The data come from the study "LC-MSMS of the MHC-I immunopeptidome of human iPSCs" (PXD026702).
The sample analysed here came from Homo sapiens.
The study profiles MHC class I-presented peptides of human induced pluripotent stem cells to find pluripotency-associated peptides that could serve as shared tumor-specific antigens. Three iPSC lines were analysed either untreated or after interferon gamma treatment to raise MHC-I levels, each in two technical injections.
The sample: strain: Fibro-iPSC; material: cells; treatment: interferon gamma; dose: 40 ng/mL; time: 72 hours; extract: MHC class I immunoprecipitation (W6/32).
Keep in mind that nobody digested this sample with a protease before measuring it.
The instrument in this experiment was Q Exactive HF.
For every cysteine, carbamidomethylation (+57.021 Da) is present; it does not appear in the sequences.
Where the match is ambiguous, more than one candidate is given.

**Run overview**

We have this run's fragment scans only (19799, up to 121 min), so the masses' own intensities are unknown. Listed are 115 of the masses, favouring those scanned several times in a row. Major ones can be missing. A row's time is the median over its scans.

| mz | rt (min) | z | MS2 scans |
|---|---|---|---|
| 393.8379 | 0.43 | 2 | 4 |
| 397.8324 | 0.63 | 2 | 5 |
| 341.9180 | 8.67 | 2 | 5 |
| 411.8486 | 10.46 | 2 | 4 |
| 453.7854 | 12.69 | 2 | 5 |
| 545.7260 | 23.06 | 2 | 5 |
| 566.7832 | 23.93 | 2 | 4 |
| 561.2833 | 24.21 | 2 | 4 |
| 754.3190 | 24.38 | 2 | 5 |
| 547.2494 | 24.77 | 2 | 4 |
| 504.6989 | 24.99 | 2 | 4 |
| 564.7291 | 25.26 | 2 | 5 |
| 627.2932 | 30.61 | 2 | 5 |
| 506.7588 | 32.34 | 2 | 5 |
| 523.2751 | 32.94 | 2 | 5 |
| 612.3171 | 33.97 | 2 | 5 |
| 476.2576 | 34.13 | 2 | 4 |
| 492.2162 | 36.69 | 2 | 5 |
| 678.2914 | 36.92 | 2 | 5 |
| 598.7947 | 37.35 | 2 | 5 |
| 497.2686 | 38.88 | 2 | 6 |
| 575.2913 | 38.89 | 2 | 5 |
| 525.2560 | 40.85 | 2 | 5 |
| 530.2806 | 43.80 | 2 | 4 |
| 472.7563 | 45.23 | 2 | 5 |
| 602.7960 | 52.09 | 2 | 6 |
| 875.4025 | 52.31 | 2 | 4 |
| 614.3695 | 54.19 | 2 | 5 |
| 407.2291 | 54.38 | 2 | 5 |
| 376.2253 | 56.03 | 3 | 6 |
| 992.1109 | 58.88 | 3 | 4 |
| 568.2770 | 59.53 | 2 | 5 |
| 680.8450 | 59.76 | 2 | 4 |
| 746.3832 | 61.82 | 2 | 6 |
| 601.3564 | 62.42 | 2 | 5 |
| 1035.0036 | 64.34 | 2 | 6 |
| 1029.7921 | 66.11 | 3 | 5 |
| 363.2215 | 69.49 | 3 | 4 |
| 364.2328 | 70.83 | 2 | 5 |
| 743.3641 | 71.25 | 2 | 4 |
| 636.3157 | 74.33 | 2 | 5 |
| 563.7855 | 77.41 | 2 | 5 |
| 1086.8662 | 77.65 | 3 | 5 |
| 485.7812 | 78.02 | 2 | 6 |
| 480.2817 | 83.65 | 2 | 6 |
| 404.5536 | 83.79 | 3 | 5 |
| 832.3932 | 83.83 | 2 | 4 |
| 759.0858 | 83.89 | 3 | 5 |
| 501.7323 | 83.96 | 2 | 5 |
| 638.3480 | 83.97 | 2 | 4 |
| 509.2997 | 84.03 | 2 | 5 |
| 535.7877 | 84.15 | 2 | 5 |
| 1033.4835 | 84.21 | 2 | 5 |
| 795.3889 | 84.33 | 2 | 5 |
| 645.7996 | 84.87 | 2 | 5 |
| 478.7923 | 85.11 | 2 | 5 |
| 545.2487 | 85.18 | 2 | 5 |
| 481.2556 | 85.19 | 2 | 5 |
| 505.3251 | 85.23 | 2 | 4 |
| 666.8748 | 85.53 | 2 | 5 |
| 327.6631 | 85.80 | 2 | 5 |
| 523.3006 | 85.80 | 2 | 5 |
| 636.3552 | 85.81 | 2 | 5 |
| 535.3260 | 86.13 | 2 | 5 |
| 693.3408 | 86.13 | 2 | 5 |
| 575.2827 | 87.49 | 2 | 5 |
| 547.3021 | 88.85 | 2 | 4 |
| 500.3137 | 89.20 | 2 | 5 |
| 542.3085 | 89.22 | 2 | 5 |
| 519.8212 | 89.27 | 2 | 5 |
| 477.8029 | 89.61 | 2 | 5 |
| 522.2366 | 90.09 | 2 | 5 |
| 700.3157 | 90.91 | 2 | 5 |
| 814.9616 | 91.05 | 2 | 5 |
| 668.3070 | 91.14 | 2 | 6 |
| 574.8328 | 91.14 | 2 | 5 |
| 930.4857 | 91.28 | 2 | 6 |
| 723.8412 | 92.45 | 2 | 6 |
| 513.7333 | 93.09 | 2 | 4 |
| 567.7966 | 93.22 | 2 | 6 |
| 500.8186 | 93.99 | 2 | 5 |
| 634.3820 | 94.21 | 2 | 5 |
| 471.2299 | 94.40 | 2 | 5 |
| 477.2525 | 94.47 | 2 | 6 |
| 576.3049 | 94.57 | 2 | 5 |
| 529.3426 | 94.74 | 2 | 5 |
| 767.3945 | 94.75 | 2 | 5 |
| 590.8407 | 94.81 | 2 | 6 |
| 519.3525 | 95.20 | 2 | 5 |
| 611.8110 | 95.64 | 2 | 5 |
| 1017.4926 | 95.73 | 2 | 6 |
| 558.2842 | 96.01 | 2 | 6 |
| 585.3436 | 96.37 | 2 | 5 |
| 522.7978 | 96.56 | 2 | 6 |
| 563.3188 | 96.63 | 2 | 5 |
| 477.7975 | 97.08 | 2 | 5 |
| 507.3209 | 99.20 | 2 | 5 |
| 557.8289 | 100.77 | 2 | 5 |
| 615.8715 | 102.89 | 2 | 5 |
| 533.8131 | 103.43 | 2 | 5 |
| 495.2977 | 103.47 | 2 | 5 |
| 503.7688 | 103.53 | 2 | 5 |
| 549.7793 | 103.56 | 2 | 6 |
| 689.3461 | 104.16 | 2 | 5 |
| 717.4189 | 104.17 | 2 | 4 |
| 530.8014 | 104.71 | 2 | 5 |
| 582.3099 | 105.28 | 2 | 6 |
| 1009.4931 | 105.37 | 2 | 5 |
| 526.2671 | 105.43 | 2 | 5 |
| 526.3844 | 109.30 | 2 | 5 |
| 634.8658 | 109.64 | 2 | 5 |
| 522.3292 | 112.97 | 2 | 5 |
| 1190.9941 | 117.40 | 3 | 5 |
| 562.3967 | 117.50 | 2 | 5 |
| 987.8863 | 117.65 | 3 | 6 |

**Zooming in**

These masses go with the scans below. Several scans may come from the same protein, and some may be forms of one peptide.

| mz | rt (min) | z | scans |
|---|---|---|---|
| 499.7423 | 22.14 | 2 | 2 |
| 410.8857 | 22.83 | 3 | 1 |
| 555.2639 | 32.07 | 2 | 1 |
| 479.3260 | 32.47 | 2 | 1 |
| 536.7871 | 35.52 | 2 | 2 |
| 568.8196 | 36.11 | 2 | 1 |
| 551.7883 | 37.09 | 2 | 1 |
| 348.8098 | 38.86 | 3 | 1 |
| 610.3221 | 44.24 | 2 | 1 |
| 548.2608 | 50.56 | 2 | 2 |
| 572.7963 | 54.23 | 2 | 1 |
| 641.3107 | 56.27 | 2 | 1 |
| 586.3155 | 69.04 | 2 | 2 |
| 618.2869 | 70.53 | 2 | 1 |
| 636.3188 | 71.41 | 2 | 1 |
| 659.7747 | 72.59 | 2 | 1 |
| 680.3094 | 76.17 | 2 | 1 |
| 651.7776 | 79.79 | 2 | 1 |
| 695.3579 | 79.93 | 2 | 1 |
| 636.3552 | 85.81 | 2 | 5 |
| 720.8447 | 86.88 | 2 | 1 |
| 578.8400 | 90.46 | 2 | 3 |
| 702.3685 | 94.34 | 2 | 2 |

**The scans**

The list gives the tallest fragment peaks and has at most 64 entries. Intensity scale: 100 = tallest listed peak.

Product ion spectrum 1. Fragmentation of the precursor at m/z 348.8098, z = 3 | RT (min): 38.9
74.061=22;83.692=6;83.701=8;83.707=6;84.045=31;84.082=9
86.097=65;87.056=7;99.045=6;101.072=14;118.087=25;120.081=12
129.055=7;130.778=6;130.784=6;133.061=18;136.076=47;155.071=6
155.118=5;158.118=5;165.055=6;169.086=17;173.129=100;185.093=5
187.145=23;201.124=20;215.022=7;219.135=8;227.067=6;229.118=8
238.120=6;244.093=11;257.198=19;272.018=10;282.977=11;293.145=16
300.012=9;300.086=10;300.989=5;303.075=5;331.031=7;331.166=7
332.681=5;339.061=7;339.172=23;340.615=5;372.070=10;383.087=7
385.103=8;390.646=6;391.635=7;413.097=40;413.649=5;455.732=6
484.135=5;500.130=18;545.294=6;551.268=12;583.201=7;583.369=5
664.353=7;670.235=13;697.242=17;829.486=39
Peak assignments: no ion series assigned
Peptide matches: no confident match

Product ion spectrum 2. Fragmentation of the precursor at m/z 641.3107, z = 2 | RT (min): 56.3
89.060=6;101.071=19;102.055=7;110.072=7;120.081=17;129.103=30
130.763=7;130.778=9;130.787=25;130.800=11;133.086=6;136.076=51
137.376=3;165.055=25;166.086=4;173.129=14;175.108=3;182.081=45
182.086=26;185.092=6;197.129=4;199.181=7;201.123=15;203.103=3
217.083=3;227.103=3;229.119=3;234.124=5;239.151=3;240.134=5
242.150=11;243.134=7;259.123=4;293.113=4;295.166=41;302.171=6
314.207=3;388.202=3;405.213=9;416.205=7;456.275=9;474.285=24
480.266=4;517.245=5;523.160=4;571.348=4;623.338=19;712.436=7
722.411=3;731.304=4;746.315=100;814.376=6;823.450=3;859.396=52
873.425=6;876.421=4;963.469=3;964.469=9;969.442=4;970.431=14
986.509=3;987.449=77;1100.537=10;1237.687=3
Peak assignments:
101.07 → imm Q
102.06 → imm E
136.08 → imm Y
182.08 → y_1
201.12 → internal DI-28
229.12 → internal DI
239.15 → b_2-18
240.13 → b_2-17
242.15 → internal IQ
295.17 → y_2
388.20 → b_3
405.21 → y_3-18
517.25 → b_4
746.32 → b_6
859.40 → b_7
969.44 → b_8-18
970.43 → b_8-17
987.45 → b_8
1100.54 → b_9
Peptide matches:
1. KQMENDIQLY [almost certain, 99%]
Protein: Centromere-associated protein E (CENPE, Q02224)

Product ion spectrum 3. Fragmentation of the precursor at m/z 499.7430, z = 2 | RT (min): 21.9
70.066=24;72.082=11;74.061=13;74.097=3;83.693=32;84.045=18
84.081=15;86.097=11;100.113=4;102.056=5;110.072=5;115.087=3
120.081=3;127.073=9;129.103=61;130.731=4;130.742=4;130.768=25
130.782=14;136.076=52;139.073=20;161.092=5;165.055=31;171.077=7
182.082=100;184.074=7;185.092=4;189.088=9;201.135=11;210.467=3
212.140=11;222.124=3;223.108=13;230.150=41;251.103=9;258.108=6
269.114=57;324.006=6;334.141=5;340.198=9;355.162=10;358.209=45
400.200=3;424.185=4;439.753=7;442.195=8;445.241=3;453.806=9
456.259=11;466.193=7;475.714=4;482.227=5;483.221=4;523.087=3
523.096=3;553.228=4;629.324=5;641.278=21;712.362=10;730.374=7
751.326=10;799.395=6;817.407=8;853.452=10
Peak assignments:
70.07 → imm P
74.06 → a_1
84.05 → imm Q-17
84.08 → imm K-17
136.08 → imm Y
161.09 → internal ST-28
171.08 → internal ST-18
182.08 → y_1
185.09 → internal PS
189.09 → internal ST
212.14 → b_2-18
230.15 → b_2
251.10 → y_2-18
269.11 → y_2
340.20 → b_3-18
358.21 → b_3
400.20 → b_8-18^2+
629.32 → b_6
641.28 → y_6
712.36 → b_7-18
730.37 → b_7
751.33 → y_7-18
799.40 → b_8-18
817.41 → b_8
Peptide matches:
1. TKQPSSTSY [almost certain, 99%]
Protein: Protein FAM135A (FAM135A, Q9P2D6)

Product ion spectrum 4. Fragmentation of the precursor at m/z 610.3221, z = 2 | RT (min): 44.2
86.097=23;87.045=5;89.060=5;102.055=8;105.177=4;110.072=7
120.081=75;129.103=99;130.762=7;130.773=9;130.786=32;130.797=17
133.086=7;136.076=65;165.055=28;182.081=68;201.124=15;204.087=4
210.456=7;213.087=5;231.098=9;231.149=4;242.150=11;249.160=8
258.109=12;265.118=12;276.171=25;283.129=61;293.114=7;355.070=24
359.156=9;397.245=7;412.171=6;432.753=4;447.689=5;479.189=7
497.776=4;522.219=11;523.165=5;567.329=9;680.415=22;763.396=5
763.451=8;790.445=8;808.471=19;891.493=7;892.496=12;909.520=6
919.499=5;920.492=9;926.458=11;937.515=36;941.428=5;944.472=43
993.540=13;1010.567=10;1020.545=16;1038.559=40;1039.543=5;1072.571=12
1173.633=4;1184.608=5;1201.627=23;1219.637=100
Peak assignments:
86.10 → imm L/I
102.06 → imm E
120.08 → imm F
136.08 → imm Y
182.08 → y_1
213.09 → internal ET-18
231.10 → internal ET
242.15 → internal LQ
258.11 → internal QE
265.12 → y_2-18
276.17 → b_2
283.13 → y_2
359.16 → internal QET
412.17 → y_3
522.22 → y_4-18
567.33 → b_4
680.42 → b_5
808.47 → b_6
909.52 → a_7
919.50 → b_7-18
920.49 → b_7-17
926.46 → y_7-18
937.52 → b_7
944.47 → y_7
1010.57 → a_8
1020.55 → b_8-18
1038.56 → b_8
1072.57 → y_8
1219.64 → precursor
Peptide matches:
1. FKKYLQETY [almost certain, 99%]
Protein: Ubiquitin-conjugating enzyme E2 C (UBE2C, O00762)

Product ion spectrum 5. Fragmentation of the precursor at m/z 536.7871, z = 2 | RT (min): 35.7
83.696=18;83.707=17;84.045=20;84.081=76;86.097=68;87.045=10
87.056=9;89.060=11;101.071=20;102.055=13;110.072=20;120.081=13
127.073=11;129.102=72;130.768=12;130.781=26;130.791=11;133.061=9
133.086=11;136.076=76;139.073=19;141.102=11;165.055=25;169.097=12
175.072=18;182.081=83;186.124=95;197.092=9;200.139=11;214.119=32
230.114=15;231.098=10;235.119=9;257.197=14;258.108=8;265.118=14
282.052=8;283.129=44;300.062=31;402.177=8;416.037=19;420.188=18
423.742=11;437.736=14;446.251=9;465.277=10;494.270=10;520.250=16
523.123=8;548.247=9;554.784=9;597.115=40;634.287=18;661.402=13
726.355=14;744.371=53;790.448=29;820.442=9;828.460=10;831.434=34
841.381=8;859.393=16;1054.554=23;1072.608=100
Against scan 4, this peptide measures about 147.07 Da lighter. The peaks in common include that scan's y_1 and y_2. Shifted by that mass: that scan's b_6 to 661.40 (b_5 here), b_7 to 790.45 (b_6 here).
Peak assignments:
84.05 → imm E-18
84.08 → imm K-17
86.10 → imm L/I
101.07 → imm Q
102.06 → imm E
136.08 → imm Y
182.08 → y_1
257.20 → b_2
265.12 → y_2-18
283.13 → y_2
437.74 → b_7-17^2+
446.25 → b_7^2+
661.40 → b_5
790.45 → b_6
Peptide matches:
1. KKYLQETY [almost certain, 99%]
Protein: Ubiquitin-conjugating enzyme E2 C (UBE2C, O00762)
Likely also present: NVDPVQHTY (2+), giving b_2 214.12, y_3 420.19, y_4 548.25, y_6 744.37, y_7 859.39

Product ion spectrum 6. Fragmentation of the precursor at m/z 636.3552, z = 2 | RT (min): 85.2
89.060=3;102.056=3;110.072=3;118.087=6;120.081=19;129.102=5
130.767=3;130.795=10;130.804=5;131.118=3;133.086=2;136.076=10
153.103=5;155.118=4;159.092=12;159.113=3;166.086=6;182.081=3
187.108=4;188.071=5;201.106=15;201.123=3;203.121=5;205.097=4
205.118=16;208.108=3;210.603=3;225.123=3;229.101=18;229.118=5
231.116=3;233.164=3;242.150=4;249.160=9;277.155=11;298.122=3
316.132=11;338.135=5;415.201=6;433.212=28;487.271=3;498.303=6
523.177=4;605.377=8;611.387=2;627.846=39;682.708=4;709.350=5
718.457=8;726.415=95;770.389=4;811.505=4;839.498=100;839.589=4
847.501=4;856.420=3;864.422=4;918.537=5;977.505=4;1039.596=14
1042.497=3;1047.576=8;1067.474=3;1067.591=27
Peak assignments:
118.09 → y_1
187.11 → y_2-18
201.11 → internal PM-28
201.12 → internal LD-28
205.12 → y_2
229.10 → internal PM
229.12 → internal LD
298.12 → internal PMS-18
316.13 → internal PMS
415.20 → y_4-18
433.21 → y_4
498.30 → b_4
611.39 → b_5
627.85 → precursor-17^2+
726.42 → b_6
811.51 → a_7
839.50 → b_7
918.54 → b_8-18
1039.60 → a_9
1067.59 → b_9
Peptide matches:
1. RLLDLDIPMSV [about even, 50%]
2. RILDIDIPMSV [about even, 50%]
Mass alone cannot separate the I and L versions.
Protein: Upstream-binding protein 1 (UBP1, Q9NZI7) (or a close relative)

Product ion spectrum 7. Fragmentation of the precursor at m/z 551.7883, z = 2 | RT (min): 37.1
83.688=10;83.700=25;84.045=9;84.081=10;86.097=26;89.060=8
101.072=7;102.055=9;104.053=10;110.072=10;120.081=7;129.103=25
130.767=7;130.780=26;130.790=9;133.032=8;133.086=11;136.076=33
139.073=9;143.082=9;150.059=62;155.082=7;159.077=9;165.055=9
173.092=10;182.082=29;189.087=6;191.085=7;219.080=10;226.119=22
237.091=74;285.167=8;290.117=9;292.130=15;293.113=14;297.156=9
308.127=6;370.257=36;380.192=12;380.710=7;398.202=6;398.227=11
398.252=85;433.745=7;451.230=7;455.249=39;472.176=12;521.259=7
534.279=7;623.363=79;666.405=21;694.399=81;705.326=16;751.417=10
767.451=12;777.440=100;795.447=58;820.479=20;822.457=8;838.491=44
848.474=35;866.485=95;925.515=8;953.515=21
Peak assignments:
84.05 → imm Q-17
86.10 → imm L/I
101.07 → imm Q
104.05 → imm M
150.06 → y_1
155.08 → internal AT-18
159.08 → internal AS
173.09 → internal AT
219.08 → y_2-18
226.12 → internal PQ
237.09 → y_2
285.17 → b_2
290.12 → y_3-18
297.16 → internal PQA
308.13 → y_3
370.26 → a_3
398.20 → internal PQAT
398.23 → b_7^2+
398.25 → b_3
433.75 → b_8^2+
623.36 → b_5
666.41 → a_6
694.40 → b_6
705.33 → y_7
767.45 → a_7
777.44 → b_7-18
795.45 → b_7
838.49 → a_8
848.47 → b_8-18
866.49 → b_8
953.52 → b_9
Peptide matches:
1. RQIPQATASM [almost certain, 99%]
Protein: D-3-phosphoglycerate dehydrogenase (PHGDH, O43175)

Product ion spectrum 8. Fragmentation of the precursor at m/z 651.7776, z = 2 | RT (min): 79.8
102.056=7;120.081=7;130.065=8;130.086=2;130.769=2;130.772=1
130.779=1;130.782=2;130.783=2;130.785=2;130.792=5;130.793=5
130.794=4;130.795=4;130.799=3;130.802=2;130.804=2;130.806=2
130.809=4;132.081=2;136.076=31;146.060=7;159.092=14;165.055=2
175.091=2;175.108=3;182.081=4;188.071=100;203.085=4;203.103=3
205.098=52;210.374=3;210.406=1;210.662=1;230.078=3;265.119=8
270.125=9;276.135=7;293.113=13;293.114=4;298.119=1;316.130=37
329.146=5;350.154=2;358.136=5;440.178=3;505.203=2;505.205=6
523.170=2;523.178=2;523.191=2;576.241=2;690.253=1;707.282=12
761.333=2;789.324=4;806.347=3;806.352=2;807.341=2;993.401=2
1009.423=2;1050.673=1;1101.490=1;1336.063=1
Peak assignments:
102.06 → imm E
120.08 → imm F
136.08 → imm Y
159.09 → imm W
175.09 → a_2
203.09 → b_2
205.10 → y_1
316.13 → y_2-18
329.15 → internal NDV
350.15 → b_3
358.14 → internal QND
505.21 → internal FQND
690.25 → b_6-17
707.28 → b_6
789.32 → b_7-17
806.35 → b_7
Peptide matches:
1. MAFQNDVYEW [almost certain, 99%]
Protein: Stearoyl-CoA desaturase (SCD, O00767)

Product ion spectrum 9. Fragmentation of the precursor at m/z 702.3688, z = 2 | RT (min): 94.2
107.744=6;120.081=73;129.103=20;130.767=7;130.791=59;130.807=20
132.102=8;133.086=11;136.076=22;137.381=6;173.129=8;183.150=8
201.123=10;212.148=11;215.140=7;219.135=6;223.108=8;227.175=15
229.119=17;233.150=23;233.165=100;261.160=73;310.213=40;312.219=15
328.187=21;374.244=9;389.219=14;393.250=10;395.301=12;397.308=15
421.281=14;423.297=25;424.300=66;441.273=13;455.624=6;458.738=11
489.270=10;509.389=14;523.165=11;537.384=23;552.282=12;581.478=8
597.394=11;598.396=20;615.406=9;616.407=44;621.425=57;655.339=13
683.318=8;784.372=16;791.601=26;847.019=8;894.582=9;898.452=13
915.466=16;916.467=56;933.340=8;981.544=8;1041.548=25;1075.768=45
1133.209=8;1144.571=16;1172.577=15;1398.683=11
Peak assignments:
120.08 → imm F
132.10 → y_1
136.08 → imm Y
215.14 → y_2-18
233.15 → y_2
233.17 → a_2
261.16 → b_2
374.24 → b_3
389.22 → internal PYK
489.27 → b_4
552.28 → internal PYKY
683.32 → internal PYKYM
784.37 → internal PYKYMT
915.47 → y_7
Peptide matches:
1. FLLDPYKYMTL [highly likely, 95%]
Protein: Tyrosine-protein kinase BAZ1B (BAZ1B, Q9UIG0)

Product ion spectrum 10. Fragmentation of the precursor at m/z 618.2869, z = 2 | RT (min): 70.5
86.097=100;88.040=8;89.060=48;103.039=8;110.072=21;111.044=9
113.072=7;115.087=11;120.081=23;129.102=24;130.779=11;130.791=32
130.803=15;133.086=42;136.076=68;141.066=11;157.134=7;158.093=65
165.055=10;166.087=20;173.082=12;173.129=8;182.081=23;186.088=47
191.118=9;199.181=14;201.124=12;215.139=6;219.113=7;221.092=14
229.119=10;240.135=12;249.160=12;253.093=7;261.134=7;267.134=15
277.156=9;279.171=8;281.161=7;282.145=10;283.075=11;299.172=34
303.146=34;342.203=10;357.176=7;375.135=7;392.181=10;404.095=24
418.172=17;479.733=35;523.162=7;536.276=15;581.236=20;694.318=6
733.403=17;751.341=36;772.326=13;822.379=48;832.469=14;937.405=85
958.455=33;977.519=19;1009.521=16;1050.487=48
Peak assignments:
86.10 → imm L/I
88.04 → imm D
110.07 → imm H
120.08 → imm F
136.08 → imm Y
158.09 → a_2
166.09 → y_1
186.09 → b_2
201.12 → internal LD-28
229.12 → internal LD
249.16 → internal LY-28
253.09 → internal DH
277.16 → internal LY
281.16 → b_3-18
282.15 → b_3-17
299.17 → b_3
303.15 → y_2
357.18 → internal LDAG
392.18 → internal LYD
418.17 → y_3
581.24 → y_4
694.32 → y_5
751.34 → y_6
822.38 → y_7
937.41 → y_8
1050.49 → y_9
Peptide matches:
1. NALDAGLYDHF [almost certain, 99%]
Protein: Galactose-3-O-sulfotransferase 3 (GAL3ST3, Q96A11)

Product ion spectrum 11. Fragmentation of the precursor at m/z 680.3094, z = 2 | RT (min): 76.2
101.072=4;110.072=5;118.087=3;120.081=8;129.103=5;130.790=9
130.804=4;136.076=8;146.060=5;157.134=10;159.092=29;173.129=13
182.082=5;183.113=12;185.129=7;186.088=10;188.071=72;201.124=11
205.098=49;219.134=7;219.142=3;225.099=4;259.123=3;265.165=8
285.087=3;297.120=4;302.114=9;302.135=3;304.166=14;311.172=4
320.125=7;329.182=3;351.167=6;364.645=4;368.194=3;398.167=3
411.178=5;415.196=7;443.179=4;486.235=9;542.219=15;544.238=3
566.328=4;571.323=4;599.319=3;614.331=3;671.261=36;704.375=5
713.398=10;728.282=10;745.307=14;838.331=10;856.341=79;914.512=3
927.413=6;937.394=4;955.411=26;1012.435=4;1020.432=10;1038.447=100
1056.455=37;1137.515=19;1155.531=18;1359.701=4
Peak assignments:
101.07 → imm Q
110.07 → imm H
159.09 → imm W
173.13 → internal VT-28
183.11 → internal VT-18
186.09 → internal GQ
201.12 → internal VT
205.10 → y_1
225.10 → b_2
304.17 → y_2
311.17 → internal QVT-18
329.18 → internal QVT
364.65 → b_6^2+
411.18 → b_3
542.22 → b_4
614.33 → y_5-18
671.26 → b_5
728.28 → b_6
838.33 → b_7-18
856.34 → b_7
927.41 → a_8
937.39 → b_8-18
955.41 → b_8
1038.45 → b_9-18
1056.46 → b_9
1137.52 → b_10-18
1155.53 → b_10
Peptide matches:
1. HSWMEGQVTVW [almost certain, 99%]
Protein: Zinc finger protein 395 (ZNF395, Q9H8N7)

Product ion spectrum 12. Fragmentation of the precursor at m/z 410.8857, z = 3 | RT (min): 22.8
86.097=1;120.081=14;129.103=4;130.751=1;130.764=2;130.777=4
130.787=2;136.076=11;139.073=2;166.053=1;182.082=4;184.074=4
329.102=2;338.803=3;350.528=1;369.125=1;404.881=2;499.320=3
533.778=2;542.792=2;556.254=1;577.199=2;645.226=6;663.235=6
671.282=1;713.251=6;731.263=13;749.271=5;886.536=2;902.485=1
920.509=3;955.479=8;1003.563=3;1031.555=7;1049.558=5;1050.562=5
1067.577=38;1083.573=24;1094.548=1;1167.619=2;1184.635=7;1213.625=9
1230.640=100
Peak assignments:
120.08 → imm F
136.08 → imm Y
182.08 → y_1
404.88 → precursor-18^3+
533.78 → y_8-17^2+
556.25 → y_4
671.28 → y_5
955.48 → y_7
1031.56 → b_8-18
1049.56 → b_8
1050.56 → b_8 13C
1083.57 → y_8
1230.64 → precursor
Peptide matches:
1. FKRKDRMSY [almost certain, 99%]
Protein: POZ-, AT hook-, and zinc finger-containing protein 1 (PATZ1, Q9HBE1) (or a close relative)

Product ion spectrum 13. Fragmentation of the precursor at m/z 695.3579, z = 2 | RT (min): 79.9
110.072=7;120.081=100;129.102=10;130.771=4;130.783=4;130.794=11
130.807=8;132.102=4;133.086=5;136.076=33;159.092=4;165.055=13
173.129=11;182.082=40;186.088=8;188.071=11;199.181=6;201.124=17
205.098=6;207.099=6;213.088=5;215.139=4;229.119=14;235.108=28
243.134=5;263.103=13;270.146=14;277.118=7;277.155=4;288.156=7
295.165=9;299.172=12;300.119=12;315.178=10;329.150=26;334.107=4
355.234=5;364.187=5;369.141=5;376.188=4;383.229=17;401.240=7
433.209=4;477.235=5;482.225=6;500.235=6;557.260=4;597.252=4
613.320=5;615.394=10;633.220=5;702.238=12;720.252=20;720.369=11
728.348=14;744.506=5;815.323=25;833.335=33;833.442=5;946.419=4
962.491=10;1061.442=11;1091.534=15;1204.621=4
Peak assignments:
159.09 → imm W
186.09 → b_2
205.10 → y_1
299.17 → b_3
557.26 → b_5
720.37 → y_6
962.49 → y_8
1091.53 → y_9
1204.62 → y_10
Peptide matches:
1. NALEELSKATQW [highly likely, 90%]
Protein: 1-phosphatidylinositol 3-phosphate 5-kinase (PIKFYVE, Q9Y2I7)
Likely also present: MSDPDSSIIDFY (2+), giving y_1 182.08, y_2 329.15, b_3 334.11, b_6 633.22, b_7 720.25, b_8 833.34, b_9 946.42, b_10 1061.44

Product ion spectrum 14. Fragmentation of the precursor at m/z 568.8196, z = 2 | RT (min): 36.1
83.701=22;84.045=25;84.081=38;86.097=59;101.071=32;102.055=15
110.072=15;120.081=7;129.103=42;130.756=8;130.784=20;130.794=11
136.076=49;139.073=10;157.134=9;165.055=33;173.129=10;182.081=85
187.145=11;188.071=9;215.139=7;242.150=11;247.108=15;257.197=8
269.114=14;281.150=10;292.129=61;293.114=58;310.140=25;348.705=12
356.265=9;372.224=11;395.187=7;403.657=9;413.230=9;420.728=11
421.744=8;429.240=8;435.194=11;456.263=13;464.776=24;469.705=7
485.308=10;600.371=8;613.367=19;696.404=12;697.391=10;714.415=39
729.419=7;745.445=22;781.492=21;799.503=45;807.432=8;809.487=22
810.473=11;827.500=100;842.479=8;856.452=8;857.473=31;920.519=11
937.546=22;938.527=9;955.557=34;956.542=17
Peak assignments:
84.05 → imm E-18
84.08 → imm K-17
86.10 → imm L/I
101.07 → imm Q
102.06 → imm E
136.08 → imm Y
182.08 → y_1
187.15 → internal TI-28
215.14 → internal TI
242.15 → internal IQ
257.20 → b_2
292.13 → y_2-18
293.11 → y_2-17
310.14 → y_2
348.71 → b_6-18^2+
356.27 → b_3
485.31 → b_4
613.37 → b_5
696.40 → b_6-18
697.39 → b_6-17
714.42 → b_6
799.50 → a_7
809.49 → b_7-18
810.47 → b_7-17
827.50 → b_7
937.55 → b_8-18
938.53 → b_8-17
955.56 → b_8
Peptide matches:
1. KKVEQTIQY [almost certain, 99%]
Protein: GRIP and coiled-coil domain-containing protein 2 (GCC2, Q8IWJ2)

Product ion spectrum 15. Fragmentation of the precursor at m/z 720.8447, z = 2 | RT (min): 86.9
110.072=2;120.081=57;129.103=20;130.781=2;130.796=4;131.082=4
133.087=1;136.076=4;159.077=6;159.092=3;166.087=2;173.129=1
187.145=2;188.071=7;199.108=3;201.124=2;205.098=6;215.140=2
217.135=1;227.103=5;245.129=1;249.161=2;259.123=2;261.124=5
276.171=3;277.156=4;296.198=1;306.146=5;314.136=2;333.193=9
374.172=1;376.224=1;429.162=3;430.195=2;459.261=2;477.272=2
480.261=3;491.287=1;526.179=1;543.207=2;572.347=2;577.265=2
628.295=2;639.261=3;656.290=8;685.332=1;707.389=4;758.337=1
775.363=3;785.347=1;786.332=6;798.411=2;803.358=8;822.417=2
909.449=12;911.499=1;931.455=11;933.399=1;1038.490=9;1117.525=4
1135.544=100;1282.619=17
Peak assignments:
120.08 → imm F
131.08 → a_2
159.08 → b_2
159.09 → imm W
199.11 → internal PE-28
205.10 → y_1
217.14 → internal FP-28
227.10 → internal PE
245.13 → internal FP
276.17 → internal FK
306.15 → b_3
314.14 → internal PES
333.19 → y_2
374.17 → internal FPE
429.16 → internal PESD
430.20 → internal SDNL
480.26 → y_3
543.21 → internal PESDN
656.29 → internal PESDNL
707.39 → y_5
822.42 → y_6
909.45 → y_7
1038.49 → y_8
1117.53 → y_9-18
1135.54 → y_9
1282.62 → y_10
Peptide matches:
1. SAFPESDNLFKW [almost certain, 99%]
Protein: Ubiquitin-conjugating enzyme E2 C (UBE2C, O00762)

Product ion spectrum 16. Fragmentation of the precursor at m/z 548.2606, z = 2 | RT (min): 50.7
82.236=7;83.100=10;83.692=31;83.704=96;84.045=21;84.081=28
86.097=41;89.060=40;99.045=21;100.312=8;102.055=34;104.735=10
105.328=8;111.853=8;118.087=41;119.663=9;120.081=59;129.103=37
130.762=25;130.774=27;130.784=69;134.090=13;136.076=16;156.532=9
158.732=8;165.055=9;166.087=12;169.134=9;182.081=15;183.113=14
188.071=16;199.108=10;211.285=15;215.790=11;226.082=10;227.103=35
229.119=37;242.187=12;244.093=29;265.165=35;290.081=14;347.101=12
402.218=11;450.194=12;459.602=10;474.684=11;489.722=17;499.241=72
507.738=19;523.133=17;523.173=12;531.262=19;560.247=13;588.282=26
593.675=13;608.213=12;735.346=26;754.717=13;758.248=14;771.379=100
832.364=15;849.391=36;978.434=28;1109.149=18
Peak assignments:
84.05 → imm E-18
84.08 → imm K-17
86.10 → imm L/I
102.06 → imm E
118.09 → y_1
120.08 → imm F
229.12 → y_2-18
242.19 → b_2
347.10 → internal CEG
402.22 → b_3
489.72 → b_8^2+
531.26 → b_4
588.28 → b_5
735.35 → b_6
832.36 → b_7-17
849.39 → b_7
978.43 → b_8
Peptide matches:
1. KLCEGFNEV [almost certain, 99%]
Protein: Coiled-coil-helix-coiled-coil-helix domain-containing protein 2 (CHCHD2, Q9Y6H1)

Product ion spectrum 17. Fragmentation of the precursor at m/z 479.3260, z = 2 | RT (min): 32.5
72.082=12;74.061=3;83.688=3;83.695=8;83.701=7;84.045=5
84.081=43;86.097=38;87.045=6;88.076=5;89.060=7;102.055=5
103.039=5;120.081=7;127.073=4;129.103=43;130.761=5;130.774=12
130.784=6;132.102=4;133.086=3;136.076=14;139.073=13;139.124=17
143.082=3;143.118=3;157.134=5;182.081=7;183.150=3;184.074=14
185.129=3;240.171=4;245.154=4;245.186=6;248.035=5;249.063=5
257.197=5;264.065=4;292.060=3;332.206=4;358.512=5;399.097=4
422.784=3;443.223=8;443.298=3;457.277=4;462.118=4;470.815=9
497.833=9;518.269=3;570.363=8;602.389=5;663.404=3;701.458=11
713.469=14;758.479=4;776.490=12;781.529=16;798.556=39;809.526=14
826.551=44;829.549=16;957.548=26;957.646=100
Peak assignments:
72.08 → imm V
84.08 → imm K-17
86.10 → imm L/I
132.10 → y_1
240.17 → b_2-17
245.19 → y_2
257.20 → b_2
443.30 → b_4
470.82 → precursor-17^2+
602.39 → y_6
701.46 → y_7
713.47 → b_7
798.56 → a_8
809.53 → b_8-17
826.55 → b_8
829.55 → y_8
957.65 → precursor
Peptide matches:
1. KKVSKAAIL [almost certain, 98%]
Protein: Stearoyl-CoA desaturase (SCD, O00767)

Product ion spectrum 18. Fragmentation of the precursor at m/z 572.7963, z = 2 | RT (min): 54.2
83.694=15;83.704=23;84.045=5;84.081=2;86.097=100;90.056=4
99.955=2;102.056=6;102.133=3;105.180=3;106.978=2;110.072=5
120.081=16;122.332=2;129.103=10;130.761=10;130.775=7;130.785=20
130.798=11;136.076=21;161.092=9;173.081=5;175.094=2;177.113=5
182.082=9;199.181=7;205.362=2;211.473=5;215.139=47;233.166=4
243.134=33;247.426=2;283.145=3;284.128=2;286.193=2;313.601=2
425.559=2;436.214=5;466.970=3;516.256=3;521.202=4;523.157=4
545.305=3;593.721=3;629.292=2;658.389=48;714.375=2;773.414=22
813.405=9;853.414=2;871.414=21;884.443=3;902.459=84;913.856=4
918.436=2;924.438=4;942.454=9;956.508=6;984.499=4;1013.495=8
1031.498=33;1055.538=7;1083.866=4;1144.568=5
Peak assignments:
84.05 → imm E-18
86.10 → imm L/I
90.06 → y_1
102.06 → imm E
161.09 → y_2
215.14 → a_2
243.13 → b_2
436.21 → b_7^2+
516.26 → y_9^2+
545.31 → y_5
658.39 → y_6
773.41 → y_7
853.41 → b_7-18
871.41 → b_7
884.44 → y_8-18
902.46 → y_8
956.51 → a_8
984.50 → b_8
1013.50 → y_9-18
1031.50 → y_9
1055.54 → b_9
Peptide matches:
1. IEEDIRDLAA [almost certain, 99%]
Protein: Deoxynucleotidyltransferase terminal-interacting protein 1 (DNTTIP1, Q9H147)

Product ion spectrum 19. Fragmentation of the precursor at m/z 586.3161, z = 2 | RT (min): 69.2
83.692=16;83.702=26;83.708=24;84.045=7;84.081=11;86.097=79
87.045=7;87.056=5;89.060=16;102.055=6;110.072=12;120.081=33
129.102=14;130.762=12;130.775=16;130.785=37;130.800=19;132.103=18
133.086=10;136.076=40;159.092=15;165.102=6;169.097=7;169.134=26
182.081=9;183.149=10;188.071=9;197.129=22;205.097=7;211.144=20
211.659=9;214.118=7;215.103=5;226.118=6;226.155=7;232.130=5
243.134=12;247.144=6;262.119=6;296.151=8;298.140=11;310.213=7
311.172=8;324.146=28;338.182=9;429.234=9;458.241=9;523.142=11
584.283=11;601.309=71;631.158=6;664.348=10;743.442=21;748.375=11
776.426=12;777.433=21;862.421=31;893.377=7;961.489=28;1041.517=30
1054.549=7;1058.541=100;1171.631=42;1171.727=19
Peak assignments:
84.08 → imm K-17
86.10 → imm L/I
87.06 → imm N
120.08 → imm F
159.09 → imm W
169.13 → internal PV-28
183.15 → a_2
197.13 → internal PV
205.10 → y_1
211.14 → b_2
214.12 → internal VN
226.16 → internal PK
262.12 → y_2
310.21 → b_3
311.17 → internal PVN
458.24 → internal PVNF
584.28 → y_5-17
601.31 → y_5
748.38 → y_6
862.42 → y_7
961.49 → y_8
1041.52 → y_9-17
1058.54 → y_9
1171.63 → precursor
Peptide matches:
1. IPVNFPKNGW [almost certain, 99%]
Protein: Galactocerebrosidase (GALC, P54803)

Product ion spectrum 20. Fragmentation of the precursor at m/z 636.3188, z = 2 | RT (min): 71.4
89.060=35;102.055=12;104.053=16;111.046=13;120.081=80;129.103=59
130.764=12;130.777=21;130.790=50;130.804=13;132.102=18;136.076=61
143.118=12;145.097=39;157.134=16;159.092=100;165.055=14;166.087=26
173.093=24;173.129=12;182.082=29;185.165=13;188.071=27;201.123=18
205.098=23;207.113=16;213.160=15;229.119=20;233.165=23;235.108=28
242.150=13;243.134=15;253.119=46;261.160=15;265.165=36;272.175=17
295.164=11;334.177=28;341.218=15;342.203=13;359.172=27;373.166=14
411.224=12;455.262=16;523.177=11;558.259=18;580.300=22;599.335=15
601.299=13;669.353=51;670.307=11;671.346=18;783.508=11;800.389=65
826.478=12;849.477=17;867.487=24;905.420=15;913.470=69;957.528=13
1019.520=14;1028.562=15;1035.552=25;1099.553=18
Peak assignments:
102.06 → imm E
104.05 → imm M
136.08 → imm Y
145.10 → a_2
159.09 → imm W
173.09 → b_2
182.08 → y_1
359.17 → b_3
411.22 → y_3
558.26 → y_4
601.30 → b_5
671.35 → y_5
800.39 → y_6
849.48 → y_7-64
913.47 → y_7
1035.55 → y_8-64
1099.55 → y_8
Peptide matches:
1. TAWLEIM[Oxidation]TKY [almost certain, 99%]
Protein: Tyrosine-protein kinase BAZ1B (BAZ1B, Q9UIG0)

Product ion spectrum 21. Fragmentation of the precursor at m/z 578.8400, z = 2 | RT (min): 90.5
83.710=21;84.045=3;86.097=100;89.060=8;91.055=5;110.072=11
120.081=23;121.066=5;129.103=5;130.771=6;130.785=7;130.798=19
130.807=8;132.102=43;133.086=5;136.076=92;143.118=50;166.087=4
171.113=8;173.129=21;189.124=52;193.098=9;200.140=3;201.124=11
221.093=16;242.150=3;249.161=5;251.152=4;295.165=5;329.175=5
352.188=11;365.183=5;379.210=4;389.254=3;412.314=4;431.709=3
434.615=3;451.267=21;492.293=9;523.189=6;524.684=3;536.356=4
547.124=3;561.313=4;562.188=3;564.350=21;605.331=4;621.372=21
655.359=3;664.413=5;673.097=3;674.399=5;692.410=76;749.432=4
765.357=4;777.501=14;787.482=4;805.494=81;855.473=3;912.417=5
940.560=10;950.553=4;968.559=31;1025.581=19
Peak assignments:
86.10 → imm L/I
110.07 → imm H
132.10 → y_1
136.08 → imm Y
171.11 → y_2-18
173.13 → a_2
189.12 → y_2
193.10 → internal YG-28
201.12 → b_2
221.09 → internal YG
242.15 → internal LGA
251.15 → internal LH
352.19 → y_3
379.21 → internal HLGA
451.27 → b_4
536.36 → a_5
564.35 → b_5
621.37 → b_6
664.41 → a_7
674.40 → b_7-18
692.41 → b_7
777.50 → a_8
787.48 → b_8-18
805.49 → b_8
940.56 → a_9
950.55 → b_9-18
968.56 → b_9
1025.58 → b_10
Peptide matches:
1. SLLHLGALYGI [almost certain, 99%]
Protein: Stearoyl-CoA desaturase (SCD, O00767)

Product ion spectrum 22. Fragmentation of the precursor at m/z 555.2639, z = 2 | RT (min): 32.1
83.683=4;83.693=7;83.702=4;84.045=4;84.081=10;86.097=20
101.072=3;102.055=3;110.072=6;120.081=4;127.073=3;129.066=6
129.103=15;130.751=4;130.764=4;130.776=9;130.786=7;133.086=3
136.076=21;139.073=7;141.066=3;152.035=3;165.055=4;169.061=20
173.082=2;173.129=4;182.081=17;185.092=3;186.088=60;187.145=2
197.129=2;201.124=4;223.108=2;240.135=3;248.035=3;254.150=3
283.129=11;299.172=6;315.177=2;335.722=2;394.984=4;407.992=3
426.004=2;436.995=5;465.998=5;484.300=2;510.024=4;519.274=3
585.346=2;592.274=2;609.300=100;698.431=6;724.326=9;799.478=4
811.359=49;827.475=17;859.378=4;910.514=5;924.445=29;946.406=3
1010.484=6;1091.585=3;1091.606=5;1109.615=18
Peak assignments:
84.05 → imm Q-17
86.10 → imm L/I
101.07 → imm Q
136.08 → imm Y
169.06 → b_2-17
173.13 → internal IS-28
182.08 → y_1
185.09 → internal PS
186.09 → b_2
201.12 → internal IS
299.17 → b_3
592.27 → y_5-17
609.30 → y_5
724.33 → y_6
811.36 → y_7
924.45 → y_8
Peptide matches:
1. GQISDPSRSY [almost certain, 99%]
Protein: Protein NPAT (NPAT, Q14207)

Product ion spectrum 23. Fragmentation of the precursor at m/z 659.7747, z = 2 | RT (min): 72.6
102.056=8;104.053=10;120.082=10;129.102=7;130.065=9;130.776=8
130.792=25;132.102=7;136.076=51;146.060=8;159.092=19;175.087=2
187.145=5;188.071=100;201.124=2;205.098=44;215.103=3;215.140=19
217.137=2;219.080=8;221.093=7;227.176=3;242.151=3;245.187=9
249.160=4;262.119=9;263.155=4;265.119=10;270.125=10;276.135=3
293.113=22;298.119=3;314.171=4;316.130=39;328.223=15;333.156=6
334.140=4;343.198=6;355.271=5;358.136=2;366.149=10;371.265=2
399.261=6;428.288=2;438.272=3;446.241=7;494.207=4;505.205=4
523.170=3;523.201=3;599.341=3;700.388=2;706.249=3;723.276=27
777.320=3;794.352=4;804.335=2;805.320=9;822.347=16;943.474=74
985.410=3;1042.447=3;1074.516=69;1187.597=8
Against scan 8, the neutral mass is about 15.99 Da heavier. Shared peaks include scan 8's y_1. Moved by the same mass: scan 8's b_2 to 219.08, b_3 to 366.15, b_6 to 723.28, b_7 to 822.35.
Peak assignments:
102.06 → imm E
104.05 → imm M
120.08 → imm F
136.08 → imm Y
159.09 → imm W
205.10 → y_1
219.08 → b_2
316.13 → y_2-18
334.14 → y_2
358.14 → internal QND
366.15 → b_3
494.21 → b_4
505.21 → internal FQND
706.25 → b_6-17
723.28 → b_6
794.35 → a_7
804.34 → b_7-18
805.32 → b_7-17
822.35 → b_7
985.41 → b_8
Peptide matches:
1. M[Oxidation]AFQNDVYEW [almost certain, 99%]
Protein: Stearoyl-CoA desaturase (SCD, O00767)
Likely also present: KLIDETQDMLL (2+), giving y_1 132.10, y_2 245.19, b_3 355.27, b_5 599.34, b_6 700.39, b_8 943.47, b_9 1074.52, b_10 1187.60

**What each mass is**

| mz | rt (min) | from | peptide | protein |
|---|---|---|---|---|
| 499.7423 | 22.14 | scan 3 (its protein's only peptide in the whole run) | TKQPSSTSY | FAM135A (rests on one peptide) |
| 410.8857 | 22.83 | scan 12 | FKRKDRMSY | PATZ1 (or a close relative) |
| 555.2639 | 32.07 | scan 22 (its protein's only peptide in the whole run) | GQISDPSRSY | NPAT (rests on one peptide) |
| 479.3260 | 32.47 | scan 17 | KKVSKAAIL | SCD |
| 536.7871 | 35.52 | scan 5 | KKYLQETY | UBE2C |
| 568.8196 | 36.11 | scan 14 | KKVEQTIQY | GCC2 |
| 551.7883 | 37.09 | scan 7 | RQIPQATASM | PHGDH |
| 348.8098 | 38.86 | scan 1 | unlabelled | - |
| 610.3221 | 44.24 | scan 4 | FKKYLQETY | UBE2C |
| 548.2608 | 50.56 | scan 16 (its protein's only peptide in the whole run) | KLCEGFNEV | CHCHD2 (rests on one peptide) |
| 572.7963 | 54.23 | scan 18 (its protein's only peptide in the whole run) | IEEDIRDLAA | DNTTIP1 (rests on one peptide) |
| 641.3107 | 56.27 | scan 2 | KQMENDIQLY | CENPE |
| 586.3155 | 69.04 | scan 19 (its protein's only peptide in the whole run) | IPVNFPKNGW | GALC (rests on one peptide) |
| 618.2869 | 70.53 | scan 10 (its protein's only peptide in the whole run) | NALDAGLYDHF | GAL3ST3 (rests on one peptide) |
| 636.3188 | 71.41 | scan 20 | TAWLEIM[Oxidation]TKY | BAZ1B |
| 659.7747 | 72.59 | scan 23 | M[Oxidation]AFQNDVYEW | SCD |
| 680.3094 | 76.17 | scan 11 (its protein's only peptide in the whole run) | HSWMEGQVTVW | ZNF395 (rests on one peptide) |
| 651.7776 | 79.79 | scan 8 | MAFQNDVYEW | SCD |
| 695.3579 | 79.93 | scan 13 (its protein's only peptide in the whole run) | NALEELSKATQW | PIKFYVE (rests on one peptide) |
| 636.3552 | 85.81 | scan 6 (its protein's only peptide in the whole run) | RLLDLDIPMSV (I or L uncertain) | UBP1 (or a close relative) (rests on one peptide) |
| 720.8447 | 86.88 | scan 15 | SAFPESDNLFKW | UBE2C |
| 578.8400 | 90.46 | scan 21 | SLLHLGALYGI | SCD |
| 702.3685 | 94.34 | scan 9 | FLLDPYKYMTL | BAZ1B |

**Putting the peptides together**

- Scans 4, 5 and 15: 3 peptides of Ubiquitin-conjugating enzyme E2 C (UBE2C, O00762). These scans cover residues 51-62 and 162-170 of its 179 residues.
- Scans 8, 17, 21 and 23: 3 peptides of Stearoyl-CoA desaturase (SCD, O00767). These scans cover residues 80-90, 144-153 and 337-345 of its 359 residues.
- Scans 9 and 20: 2 peptides of Tyrosine-protein kinase BAZ1B (BAZ1B, Q9UIG0). These scans cover residues 105-114 and 291-301 of its 1483 residues.